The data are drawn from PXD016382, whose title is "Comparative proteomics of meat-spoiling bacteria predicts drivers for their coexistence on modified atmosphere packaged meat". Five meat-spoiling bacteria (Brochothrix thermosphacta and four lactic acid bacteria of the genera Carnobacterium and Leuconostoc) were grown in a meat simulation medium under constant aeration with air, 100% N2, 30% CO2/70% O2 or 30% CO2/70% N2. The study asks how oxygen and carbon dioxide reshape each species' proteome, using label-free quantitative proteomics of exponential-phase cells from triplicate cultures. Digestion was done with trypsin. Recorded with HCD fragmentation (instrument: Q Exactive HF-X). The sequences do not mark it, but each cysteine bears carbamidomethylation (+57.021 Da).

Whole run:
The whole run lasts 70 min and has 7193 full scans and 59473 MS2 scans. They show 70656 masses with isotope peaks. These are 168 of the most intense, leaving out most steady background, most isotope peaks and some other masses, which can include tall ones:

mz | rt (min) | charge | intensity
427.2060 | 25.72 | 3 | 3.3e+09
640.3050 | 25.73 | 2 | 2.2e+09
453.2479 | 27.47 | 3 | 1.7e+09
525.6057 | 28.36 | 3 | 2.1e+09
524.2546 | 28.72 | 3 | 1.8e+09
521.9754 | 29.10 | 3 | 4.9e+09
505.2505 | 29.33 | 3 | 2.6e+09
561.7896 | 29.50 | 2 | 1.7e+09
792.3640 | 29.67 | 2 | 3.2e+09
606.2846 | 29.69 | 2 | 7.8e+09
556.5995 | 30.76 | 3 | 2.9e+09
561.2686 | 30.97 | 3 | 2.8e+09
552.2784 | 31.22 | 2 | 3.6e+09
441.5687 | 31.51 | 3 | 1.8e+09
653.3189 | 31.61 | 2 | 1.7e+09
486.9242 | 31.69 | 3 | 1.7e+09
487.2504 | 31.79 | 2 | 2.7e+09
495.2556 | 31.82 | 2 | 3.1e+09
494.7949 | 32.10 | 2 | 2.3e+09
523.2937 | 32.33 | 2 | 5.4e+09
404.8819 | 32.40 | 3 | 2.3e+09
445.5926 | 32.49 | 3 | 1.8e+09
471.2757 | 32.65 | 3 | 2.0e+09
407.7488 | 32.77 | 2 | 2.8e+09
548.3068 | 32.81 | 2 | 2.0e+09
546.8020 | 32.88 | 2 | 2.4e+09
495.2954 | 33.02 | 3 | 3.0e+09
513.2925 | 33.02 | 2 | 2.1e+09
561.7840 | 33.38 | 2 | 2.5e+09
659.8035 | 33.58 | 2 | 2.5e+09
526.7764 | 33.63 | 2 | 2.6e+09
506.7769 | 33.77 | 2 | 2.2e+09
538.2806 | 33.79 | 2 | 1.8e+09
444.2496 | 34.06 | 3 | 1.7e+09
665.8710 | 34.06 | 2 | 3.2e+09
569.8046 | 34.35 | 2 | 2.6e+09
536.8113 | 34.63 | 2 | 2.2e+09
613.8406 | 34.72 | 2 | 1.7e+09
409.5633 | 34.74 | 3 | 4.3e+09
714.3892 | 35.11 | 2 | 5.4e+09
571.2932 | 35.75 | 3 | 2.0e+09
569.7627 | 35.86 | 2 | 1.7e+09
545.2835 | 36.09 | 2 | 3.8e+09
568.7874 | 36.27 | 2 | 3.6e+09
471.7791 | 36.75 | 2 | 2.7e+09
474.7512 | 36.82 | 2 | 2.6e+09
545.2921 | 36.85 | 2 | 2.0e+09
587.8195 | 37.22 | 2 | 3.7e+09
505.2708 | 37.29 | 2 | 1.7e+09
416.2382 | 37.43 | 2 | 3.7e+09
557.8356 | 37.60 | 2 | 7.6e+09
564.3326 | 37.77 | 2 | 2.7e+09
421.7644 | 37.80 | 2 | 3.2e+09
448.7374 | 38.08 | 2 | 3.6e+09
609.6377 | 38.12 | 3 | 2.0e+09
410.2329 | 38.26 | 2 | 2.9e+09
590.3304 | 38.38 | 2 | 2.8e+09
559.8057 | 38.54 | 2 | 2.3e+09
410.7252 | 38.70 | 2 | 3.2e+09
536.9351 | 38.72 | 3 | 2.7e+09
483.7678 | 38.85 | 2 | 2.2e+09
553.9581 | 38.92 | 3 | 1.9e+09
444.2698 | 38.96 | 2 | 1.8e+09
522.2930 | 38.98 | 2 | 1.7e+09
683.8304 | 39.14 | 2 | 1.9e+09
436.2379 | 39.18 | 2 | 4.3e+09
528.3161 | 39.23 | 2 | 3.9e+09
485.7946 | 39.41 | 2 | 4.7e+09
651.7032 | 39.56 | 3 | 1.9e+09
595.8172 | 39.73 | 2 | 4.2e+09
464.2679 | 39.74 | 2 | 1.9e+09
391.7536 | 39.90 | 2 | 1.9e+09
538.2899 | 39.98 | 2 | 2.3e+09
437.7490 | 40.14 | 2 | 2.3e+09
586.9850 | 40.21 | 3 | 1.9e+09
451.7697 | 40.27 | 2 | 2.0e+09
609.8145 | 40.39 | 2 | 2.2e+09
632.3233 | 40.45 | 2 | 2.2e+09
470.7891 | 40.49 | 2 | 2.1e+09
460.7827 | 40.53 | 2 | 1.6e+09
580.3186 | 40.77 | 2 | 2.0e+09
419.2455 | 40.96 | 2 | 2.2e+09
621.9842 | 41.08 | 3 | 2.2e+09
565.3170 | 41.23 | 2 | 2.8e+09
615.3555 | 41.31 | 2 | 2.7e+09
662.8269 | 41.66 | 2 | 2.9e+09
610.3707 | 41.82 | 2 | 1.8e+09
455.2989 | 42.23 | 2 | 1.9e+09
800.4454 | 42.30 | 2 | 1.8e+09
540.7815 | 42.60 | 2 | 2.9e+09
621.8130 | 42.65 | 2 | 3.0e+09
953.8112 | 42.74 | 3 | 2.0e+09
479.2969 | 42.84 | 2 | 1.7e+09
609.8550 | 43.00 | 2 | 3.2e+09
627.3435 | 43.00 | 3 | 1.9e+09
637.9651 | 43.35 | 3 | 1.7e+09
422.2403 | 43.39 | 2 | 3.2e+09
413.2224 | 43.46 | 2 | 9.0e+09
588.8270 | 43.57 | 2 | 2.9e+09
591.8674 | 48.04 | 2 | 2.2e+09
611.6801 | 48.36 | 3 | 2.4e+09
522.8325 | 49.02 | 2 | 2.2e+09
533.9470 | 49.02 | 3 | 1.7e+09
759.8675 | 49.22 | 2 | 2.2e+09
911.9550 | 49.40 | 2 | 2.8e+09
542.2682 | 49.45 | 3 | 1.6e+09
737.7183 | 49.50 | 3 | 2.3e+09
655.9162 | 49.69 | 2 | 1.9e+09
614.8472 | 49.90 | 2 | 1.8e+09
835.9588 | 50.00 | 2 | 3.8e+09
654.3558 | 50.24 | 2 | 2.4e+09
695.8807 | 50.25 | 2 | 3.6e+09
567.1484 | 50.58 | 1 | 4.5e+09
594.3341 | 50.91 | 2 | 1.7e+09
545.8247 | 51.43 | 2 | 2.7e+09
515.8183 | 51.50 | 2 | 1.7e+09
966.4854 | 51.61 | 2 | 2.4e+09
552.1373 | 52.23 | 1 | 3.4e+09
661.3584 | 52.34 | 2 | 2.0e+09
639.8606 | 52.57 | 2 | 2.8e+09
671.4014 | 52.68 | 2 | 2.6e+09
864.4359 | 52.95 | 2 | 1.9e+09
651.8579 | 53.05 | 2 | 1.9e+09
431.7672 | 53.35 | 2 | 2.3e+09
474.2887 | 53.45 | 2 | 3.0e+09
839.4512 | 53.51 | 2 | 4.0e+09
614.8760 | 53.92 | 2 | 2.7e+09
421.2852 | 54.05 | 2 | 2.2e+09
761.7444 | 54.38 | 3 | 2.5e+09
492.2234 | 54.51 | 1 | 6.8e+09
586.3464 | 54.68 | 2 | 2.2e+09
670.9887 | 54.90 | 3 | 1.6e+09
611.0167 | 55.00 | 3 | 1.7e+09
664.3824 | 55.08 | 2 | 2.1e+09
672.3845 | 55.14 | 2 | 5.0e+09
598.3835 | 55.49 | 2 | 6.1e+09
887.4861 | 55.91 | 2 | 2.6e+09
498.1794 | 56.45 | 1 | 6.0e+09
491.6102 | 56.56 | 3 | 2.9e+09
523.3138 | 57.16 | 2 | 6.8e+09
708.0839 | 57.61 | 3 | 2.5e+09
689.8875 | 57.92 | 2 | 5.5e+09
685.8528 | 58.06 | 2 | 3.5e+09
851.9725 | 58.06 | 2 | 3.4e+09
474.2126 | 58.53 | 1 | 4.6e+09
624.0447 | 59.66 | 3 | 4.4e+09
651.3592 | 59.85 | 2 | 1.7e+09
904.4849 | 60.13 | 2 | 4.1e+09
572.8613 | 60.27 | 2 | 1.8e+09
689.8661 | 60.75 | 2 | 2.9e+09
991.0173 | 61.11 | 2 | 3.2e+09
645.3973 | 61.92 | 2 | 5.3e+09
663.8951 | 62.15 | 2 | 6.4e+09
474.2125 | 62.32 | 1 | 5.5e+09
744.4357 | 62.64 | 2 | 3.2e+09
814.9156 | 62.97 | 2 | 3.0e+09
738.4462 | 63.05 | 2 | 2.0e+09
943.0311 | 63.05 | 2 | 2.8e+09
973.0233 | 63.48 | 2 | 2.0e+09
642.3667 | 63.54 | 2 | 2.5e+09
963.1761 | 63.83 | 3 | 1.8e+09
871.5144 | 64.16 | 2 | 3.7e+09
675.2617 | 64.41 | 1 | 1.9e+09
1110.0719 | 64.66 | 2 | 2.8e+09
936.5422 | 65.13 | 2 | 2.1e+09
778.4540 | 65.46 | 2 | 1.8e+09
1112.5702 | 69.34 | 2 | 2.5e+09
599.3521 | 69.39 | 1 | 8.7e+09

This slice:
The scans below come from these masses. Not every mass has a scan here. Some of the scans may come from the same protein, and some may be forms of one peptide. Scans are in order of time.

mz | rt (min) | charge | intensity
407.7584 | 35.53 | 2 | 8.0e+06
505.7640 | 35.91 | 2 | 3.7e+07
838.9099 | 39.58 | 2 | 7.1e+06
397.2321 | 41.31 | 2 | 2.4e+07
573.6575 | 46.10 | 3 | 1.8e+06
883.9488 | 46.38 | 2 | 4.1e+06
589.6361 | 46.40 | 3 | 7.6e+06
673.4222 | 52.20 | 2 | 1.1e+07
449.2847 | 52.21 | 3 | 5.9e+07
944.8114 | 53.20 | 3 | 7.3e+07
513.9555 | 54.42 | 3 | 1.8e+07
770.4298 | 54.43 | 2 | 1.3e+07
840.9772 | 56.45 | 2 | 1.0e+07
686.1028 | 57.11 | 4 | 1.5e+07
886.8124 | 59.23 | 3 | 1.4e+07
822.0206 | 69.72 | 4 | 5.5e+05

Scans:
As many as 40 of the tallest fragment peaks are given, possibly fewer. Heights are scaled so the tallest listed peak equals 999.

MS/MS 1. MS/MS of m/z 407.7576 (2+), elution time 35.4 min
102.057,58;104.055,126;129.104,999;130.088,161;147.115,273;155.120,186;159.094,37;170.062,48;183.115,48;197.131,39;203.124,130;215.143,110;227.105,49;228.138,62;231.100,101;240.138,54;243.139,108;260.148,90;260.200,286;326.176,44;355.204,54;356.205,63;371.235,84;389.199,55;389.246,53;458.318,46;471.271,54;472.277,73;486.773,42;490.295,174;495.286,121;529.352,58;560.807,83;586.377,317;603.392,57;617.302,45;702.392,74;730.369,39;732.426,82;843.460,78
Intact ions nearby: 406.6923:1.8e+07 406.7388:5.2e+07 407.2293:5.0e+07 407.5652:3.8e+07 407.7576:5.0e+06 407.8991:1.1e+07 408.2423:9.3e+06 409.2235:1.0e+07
Call: GAVGAVLAR selected as M+1
Chance of being right: 55%
Protein: Peptidase U32 (CKN69_04770, A0A7Z8G4Z5), if the peptide is right
Annotation: y4 = 458.32, y5 = 529.35, y6 = 586.38, b3 = 228.14

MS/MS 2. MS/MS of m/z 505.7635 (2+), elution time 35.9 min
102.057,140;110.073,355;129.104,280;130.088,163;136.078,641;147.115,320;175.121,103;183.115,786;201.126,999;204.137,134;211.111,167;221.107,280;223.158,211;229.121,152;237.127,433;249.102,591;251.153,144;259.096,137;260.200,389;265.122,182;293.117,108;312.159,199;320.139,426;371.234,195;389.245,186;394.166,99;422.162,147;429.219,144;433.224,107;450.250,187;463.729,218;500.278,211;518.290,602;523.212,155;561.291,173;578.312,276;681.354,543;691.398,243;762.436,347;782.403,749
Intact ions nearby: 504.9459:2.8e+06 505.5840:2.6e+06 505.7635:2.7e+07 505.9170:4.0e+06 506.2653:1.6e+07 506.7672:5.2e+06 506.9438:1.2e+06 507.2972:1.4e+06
Call: EVTYEELK
Chance of being right: 99%
Protein: Peptidase U32 (CKN69_04770, A0A7Z8G4Z5)
Annotation: y1 = 147.12, y2 = 260.20, y3 = 389.25, y4 = 518.29, y5 = 681.35, y6 = 782.40, b2 = 229.12, y1-H2O = 129.10, y1-NH3 = 130.09, y3-H2O = 371.23, y4-H2O = 500.28, b2-H2O = 211.11, b3-H2O = 312.16, a1 = 102.06, a2 = 201.13, int. TY-CO = 237.13, int. EE = 259.10, int. TY = 265.12, int. YE = 293.12, int. TYE = 394.17, int. YEE = 422.16, int. TYEE = 523.21, imm. Y = 136.08

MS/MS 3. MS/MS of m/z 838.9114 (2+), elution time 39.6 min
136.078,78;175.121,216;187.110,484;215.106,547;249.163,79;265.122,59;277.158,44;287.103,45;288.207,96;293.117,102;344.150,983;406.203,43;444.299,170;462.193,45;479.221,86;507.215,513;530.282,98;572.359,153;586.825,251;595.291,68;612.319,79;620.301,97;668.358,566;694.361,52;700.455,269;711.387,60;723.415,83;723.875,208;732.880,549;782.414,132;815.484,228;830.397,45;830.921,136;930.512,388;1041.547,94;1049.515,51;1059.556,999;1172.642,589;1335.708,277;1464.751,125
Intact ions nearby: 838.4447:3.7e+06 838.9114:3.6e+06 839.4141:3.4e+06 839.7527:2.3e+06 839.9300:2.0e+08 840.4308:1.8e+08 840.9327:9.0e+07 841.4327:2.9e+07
Call: none found

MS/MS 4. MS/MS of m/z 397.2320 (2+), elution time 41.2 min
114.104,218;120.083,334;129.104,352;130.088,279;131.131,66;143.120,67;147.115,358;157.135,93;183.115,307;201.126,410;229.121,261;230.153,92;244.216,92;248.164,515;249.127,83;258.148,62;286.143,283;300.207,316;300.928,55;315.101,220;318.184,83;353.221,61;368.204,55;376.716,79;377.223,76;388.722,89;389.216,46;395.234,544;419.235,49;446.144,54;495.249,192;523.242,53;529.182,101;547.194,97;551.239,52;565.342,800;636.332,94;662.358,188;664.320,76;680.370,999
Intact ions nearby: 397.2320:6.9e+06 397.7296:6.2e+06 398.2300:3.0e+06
Call: LDGIFTK
Chance of being right: 99%
Protein: Peptidase U32 (CKN69_04770, A0A7Z8G4Z5)
Annotation: y1 = 147.12, y2 = 248.16, y3 = 395.23, y5 = 565.34, y6 = 680.37, b2 = 229.12, b3 = 286.14, y1-H2O = 129.10, y1-NH3 = 130.09, y2-H2O = 230.15, y3-H2O = 377.22, y6-H2O = 662.36, a2 = 201.13, a3 = 258.15, precursor-NH3++ = 388.72, int. FT = 249.13, int. GIF = 318.18, int. GIFT = 419.24, imm. F = 120.08

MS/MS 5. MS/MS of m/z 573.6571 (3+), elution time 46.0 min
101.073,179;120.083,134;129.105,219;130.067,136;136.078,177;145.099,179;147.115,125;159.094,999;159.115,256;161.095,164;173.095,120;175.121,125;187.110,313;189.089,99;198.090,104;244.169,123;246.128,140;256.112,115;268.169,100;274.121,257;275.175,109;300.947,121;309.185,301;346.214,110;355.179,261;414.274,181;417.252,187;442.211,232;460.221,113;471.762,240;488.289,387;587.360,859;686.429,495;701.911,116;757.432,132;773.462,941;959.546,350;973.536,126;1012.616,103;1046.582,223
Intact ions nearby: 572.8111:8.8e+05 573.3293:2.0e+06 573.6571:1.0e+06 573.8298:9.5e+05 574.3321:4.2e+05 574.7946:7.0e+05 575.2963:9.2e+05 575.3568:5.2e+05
Call: TSQYNIEEIVKPAVK
Chance of being right: 90%
Protein: Cell wall anchor protein (CKN69_07280, A0A7Z8CYK6)
Annotation: y1 = 147.12, y3++ = 159.12, y4 = 414.27, y9 = 1012.62, y12++ = 701.91, b2 = 189.09, y1-H2O = 129.11, y13-NH3++ = 757.43, a2 = 161.10, imm. Q = 101.07, imm. Y = 136.08
Another precursor seems to contribute: VSWSVVAAAGAK, 2+, precursor 573.33. Ions: b2 = 187.11, y3 = 275.18, y4 = 346.21, y5 = 417.25, b4 = 460.22, y6 = 488.29, y7 = 587.36, y8 = 686.43, y9 = 773.46, y10 = 959.55, y11 = 1046.58

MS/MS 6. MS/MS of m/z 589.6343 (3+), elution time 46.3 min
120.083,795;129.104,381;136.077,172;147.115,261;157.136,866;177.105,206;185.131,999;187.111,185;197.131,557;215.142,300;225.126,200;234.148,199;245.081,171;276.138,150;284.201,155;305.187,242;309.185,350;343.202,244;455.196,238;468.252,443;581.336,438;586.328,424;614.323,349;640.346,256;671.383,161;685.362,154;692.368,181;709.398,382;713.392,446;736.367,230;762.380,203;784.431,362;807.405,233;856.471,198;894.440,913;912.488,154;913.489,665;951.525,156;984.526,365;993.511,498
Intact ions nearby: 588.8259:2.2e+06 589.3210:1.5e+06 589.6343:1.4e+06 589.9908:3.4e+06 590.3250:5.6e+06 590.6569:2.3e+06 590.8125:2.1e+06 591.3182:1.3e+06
Call: ELDEGFFVKDPNEVK selected as M+1
Chance of being right: 65%
Protein: Peptidase U32 (CKN69_04770, A0A7Z8G4Z5), if the peptide is right
Annotation: y1 = 147.12, y5 = 586.33, y11++ = 640.35, y13++ = 762.38, b2-H2O = 225.13, a2 = 215.14, imm. F = 120.08

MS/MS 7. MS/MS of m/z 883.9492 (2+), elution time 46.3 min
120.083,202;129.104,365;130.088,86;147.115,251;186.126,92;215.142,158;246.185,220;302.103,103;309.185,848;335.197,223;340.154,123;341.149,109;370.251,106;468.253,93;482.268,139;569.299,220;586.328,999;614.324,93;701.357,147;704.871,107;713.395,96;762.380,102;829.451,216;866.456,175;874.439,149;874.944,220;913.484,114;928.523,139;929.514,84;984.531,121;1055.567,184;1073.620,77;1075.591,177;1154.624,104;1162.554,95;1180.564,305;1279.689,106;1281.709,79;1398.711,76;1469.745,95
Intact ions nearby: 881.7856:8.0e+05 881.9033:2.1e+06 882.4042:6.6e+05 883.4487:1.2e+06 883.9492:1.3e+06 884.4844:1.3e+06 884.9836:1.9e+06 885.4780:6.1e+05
Call: ELDEGFFVKDPNEVK selected as M+1
Chance of being right: 99%
Protein: Peptidase U32 (CKN69_04770, A0A7Z8G4Z5)
Annotation: y1 = 147.12, y2 = 246.19, y5 = 586.33, y6 = 701.36, y7 = 829.45, y8 = 928.52, y9 = 1075.59, y11 = 1279.69, y12++ = 704.87, y13++ = 762.38, b10 = 1180.56, y1-H2O = 129.10, y1-NH3 = 130.09, y5-NH3 = 569.30, b3-H2O = 340.15, b10-H2O = 1162.55, a2 = 215.14, precursor-H2O++ = 874.44, precursor-NH3++ = 874.94, int. DEG = 302.10, int. PNE = 341.15, imm. F = 120.08

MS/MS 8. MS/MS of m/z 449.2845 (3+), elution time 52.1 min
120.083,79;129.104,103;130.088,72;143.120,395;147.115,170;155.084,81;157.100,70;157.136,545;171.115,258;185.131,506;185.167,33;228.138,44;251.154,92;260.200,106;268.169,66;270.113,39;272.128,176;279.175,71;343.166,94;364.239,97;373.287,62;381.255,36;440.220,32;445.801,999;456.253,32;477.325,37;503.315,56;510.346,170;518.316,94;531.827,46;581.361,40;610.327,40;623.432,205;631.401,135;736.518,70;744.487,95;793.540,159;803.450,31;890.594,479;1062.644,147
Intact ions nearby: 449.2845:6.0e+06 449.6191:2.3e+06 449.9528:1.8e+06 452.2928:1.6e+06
Call: IAVGDPGIIHILK
Chance of being right: 99%
Protein: Peptidase U32 (CKN69_04770, A0A7Z8G4Z5)
Annotation: y1 = 147.12, y2 = 260.20, y3 = 373.29, y4 = 510.35, y5 = 623.43, y6 = 736.52, y7 = 793.54, y8 = 890.59, y8++ = 445.80, y9++ = 503.32, y10 = 1062.64, y10++ = 531.83, y11++ = 581.36, b2 = 185.13, b5 = 456.25, b7 = 610.33, y1-H2O = 129.10, y1-NH3 = 130.09, a2 = 157.14, int. AV-CO = 143.12, int. PG = 155.08, int. VG = 157.10, int. AV = 171.12, int. AVG = 228.14, int. IH = 251.15, int. PGI = 268.17, int. GDP = 270.11, int. VGD = 272.13, int. AVGD = 343.17, int. IIH = 364.24, int. PGII = 381.26, int. IIHI = 477.33, int. PGIIH = 518.32, int. PGIIHI = 631.40

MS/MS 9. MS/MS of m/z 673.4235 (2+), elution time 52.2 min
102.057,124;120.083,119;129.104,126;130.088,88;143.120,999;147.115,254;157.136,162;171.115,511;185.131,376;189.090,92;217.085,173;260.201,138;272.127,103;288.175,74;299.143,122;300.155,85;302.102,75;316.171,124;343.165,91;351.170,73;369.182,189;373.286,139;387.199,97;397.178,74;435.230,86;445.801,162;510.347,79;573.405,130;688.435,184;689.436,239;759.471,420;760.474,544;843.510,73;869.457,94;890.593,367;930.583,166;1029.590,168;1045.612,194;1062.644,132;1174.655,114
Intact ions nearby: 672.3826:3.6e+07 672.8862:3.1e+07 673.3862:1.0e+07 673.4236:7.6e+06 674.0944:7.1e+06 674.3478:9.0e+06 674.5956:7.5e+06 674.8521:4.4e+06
Same neutral mass as scan 8, in a different charge state and at about the same time. Recurring here: that scan's b2, y1, y2, y3, y4, y8, y8++ and y10.
Call: IAVGDPGIIHILK
Chance of being right: 99%
Protein: Peptidase U32 (CKN69_04770, A0A7Z8G4Z5)
Annotation: y1 = 147.12, y2 = 260.20, y3 = 373.29, y4 = 510.35, y8 = 890.59, y8++ = 445.80, y10 = 1062.64, b2 = 185.13, y1-H2O = 129.10, y1-NH3 = 130.09, y10-NH3 = 1045.61, a2 = 157.14, int. VGD = 272.13, int. AVGD = 343.17, int. VGDP = 369.18

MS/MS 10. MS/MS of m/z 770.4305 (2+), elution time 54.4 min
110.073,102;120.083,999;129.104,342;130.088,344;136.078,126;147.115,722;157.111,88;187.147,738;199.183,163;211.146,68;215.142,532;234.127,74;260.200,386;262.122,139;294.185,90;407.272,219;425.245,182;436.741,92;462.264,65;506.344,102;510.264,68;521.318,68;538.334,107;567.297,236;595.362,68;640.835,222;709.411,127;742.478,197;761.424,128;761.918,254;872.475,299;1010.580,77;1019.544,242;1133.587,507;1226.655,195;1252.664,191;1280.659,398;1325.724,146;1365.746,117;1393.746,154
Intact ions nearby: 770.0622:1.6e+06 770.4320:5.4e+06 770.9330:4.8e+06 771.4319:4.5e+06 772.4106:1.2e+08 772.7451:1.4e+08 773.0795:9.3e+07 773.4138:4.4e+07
Call: RPLVENYFNFIK
Chance of being right: 99%
Protein: Peptidase U32 (CKN69_04770, A0A7Z8G4Z5)
Annotation: y1 = 147.12, y2 = 260.20, y3 = 407.27, y4 = 521.32, b5 = 595.36, b6 = 709.41, b7 = 872.48, b7++ = 436.74, b8 = 1019.54, b9 = 1133.59, b9++ = 567.30, b10 = 1280.66, b10++ = 640.84, b11 = 1393.75, y1-H2O = 129.10, y1-NH3 = 130.09, y11-H2O = 1365.75, a10 = 1252.66, precursor-H2O++ = 761.42, precursor-NH3++ = 761.92, int. PL = 211.15, int. FN-CO = 234.13, int. FN = 262.12, imm. F = 120.08, imm. Y = 136.08

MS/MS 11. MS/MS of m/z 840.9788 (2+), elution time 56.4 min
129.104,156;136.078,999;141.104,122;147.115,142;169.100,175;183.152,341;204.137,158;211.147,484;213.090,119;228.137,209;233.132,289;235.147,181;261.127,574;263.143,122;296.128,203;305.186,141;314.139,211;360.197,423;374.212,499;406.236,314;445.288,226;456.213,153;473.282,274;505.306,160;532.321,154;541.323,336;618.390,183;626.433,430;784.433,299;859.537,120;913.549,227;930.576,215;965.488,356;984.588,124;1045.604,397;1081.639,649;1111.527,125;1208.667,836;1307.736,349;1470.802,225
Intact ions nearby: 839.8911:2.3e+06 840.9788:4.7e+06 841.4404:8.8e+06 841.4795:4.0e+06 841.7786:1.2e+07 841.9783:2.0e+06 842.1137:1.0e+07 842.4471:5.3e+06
Call: LPYVYDAQILVTSAK
Chance of being right: 99%
Protein: Peptidase U32 (CKN69_04770, A0A7Z8G4Z5)
Annotation: y1 = 147.12, y3 = 305.19, y4 = 406.24, y5 = 505.31, y6 = 618.39, y8 = 859.54, y9 = 930.58, y10 = 1045.60, y11 = 1208.67, y12 = 1307.74, y13 = 1470.80, y14++ = 784.43, b2 = 211.15, b3 = 374.21, b4 = 473.28, y1-H2O = 129.10, y9-NH3 = 913.55, a2 = 183.15, a4 = 445.29, int. PY-CO = 233.13, int. YV-CO = 235.15, int. PY = 261.13, int. YV = 263.14, int. PYV = 360.20, imm. Y = 136.08
Another precursor seems to contribute: DKGMLASYVPDTYPATADPVLLGK, 3+, precursor 841.44. Ions: y2 = 204.14, y6 = 626.43, b9 = 965.49, y10 = 984.59, y11 = 1081.64

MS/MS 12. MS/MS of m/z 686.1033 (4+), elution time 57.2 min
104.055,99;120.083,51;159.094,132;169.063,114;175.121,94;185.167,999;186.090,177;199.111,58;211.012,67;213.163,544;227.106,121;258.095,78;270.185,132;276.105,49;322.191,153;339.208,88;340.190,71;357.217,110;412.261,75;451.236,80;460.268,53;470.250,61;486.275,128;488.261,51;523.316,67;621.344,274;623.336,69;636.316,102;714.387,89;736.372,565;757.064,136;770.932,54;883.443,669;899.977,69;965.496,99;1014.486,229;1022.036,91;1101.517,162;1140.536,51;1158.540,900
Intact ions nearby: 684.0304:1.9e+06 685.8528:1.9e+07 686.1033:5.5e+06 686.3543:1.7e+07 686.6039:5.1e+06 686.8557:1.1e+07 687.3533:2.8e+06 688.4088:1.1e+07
Call: GQWTPELMEELNQQLLAHHPVDR
Chance of being right: 90%
Protein: Peptidase U32 (CKN69_04770, A0A7Z8G4Z5)
Annotation: y1 = 175.12, y4 = 486.28, y5 = 623.34, y12++ = 714.39, y13++ = 770.93, y15++ = 899.98, y16++ = 965.50, y17++ = 1022.04, y19+++ = 757.06, b2 = 186.09, b2-NH3 = 169.06, imm. M = 104.06, imm. W = 159.09

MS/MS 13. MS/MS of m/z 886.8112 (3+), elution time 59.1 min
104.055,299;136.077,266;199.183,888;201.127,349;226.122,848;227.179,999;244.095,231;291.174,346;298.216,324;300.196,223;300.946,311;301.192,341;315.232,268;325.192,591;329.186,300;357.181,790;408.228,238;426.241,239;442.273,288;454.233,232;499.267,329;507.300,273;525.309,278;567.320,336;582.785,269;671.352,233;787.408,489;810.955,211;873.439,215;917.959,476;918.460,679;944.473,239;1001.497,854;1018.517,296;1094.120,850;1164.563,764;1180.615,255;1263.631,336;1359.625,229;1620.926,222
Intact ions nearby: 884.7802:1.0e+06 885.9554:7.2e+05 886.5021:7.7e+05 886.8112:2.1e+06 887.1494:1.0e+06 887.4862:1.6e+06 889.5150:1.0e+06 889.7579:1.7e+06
Call: IIAPQVTVPTEMLVYGATCIHQSK selected as M+2
Chance of being right: 70%
Lower-ranked matches: IIAPQ(+0.98)VTVPTEMLVYGATCIHQSK selected as M+1 (15%)
Deamidation and a 13C precursor both add about 1 Da.
Protein: Peptidase U32 (CKN69_04770, A0A7Z8G4Z5)
Annotation under the best match: y4 = 499.27, y7 = 873.44, y8 = 944.47, y9 = 1001.50, y10 = 1164.56, y10++ = 582.79, y11 = 1263.63, y16++ = 917.96, b2 = 227.18, b3 = 298.22, a2 = 199.18, int. VTV = 300.20, int. PQV = 325.19, int. QVT = 329.19, int. PQVT = 426.24, int. PQVTV = 525.31, int. PTEMLV = 671.35, imm. M = 104.06, imm. Y = 136.08, y16++ 13C = 918.46

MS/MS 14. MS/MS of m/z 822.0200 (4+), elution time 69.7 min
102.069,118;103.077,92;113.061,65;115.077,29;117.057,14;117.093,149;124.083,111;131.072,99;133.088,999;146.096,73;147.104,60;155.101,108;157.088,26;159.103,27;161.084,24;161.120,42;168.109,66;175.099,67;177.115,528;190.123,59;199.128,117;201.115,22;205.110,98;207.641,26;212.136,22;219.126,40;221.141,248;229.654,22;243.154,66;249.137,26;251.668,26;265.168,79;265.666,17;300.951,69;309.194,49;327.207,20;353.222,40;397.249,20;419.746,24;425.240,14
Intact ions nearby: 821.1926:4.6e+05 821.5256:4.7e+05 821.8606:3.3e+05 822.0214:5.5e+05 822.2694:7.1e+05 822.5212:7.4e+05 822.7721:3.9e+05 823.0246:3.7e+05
Call: no confident match

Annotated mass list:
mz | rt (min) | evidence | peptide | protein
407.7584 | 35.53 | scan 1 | GAVGAVLAR selected as M+1 (uncertain) | Peptidase U32 (A0A7Z8G4Z5), if the peptide is right
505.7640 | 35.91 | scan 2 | EVTYEELK | Peptidase U32 (A0A7Z8G4Z5)
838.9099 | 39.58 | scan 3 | unknown | -
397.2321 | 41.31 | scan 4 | LDGIFTK | Peptidase U32 (A0A7Z8G4Z5)
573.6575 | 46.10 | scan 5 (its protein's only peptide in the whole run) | TSQYNIEEIVKPAVK | Cell wall anchor protein (A0A7Z8CYK6) (rests on one peptide)
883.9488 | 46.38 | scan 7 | ELDEGFFVKDPNEVK selected as M+1 | Peptidase U32 (A0A7Z8G4Z5)
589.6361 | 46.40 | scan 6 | ELDEGFFVKDPNEVK selected as M+1 (uncertain) | Peptidase U32 (A0A7Z8G4Z5), if the peptide is right
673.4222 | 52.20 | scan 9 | IAVGDPGIIHILK | Peptidase U32 (A0A7Z8G4Z5)
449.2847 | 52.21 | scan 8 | IAVGDPGIIHILK | Peptidase U32 (A0A7Z8G4Z5)
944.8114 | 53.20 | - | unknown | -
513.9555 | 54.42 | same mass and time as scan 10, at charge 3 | RPLVENYFNFIK | Peptidase U32 (A0A7Z8G4Z5)
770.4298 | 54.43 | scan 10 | RPLVENYFNFIK | Peptidase U32 (A0A7Z8G4Z5)
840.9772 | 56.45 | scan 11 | LPYVYDAQILVTSAK | Peptidase U32 (A0A7Z8G4Z5)
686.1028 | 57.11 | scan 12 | GQWTPELMEELNQQLLAHHPVDR | Peptidase U32 (A0A7Z8G4Z5)
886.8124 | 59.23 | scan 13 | IIAPQVTVPTEMLVYGATCIHQSK selected as M+2 (uncertain) | Peptidase U32 (A0A7Z8G4Z5)
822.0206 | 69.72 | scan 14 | unknown | -

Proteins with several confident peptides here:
- Scans 2, 4, 7, 8, 9, 10, 11, 12 and 13: 8 peptides of Peptidase U32 (CKN69_04770, A0A7Z8G4Z5). These scans cover residues 90-102, 108-122, 140-183, 242-248 and 269-306 of its 306 residues. Scans 1 and 6 may belong here too.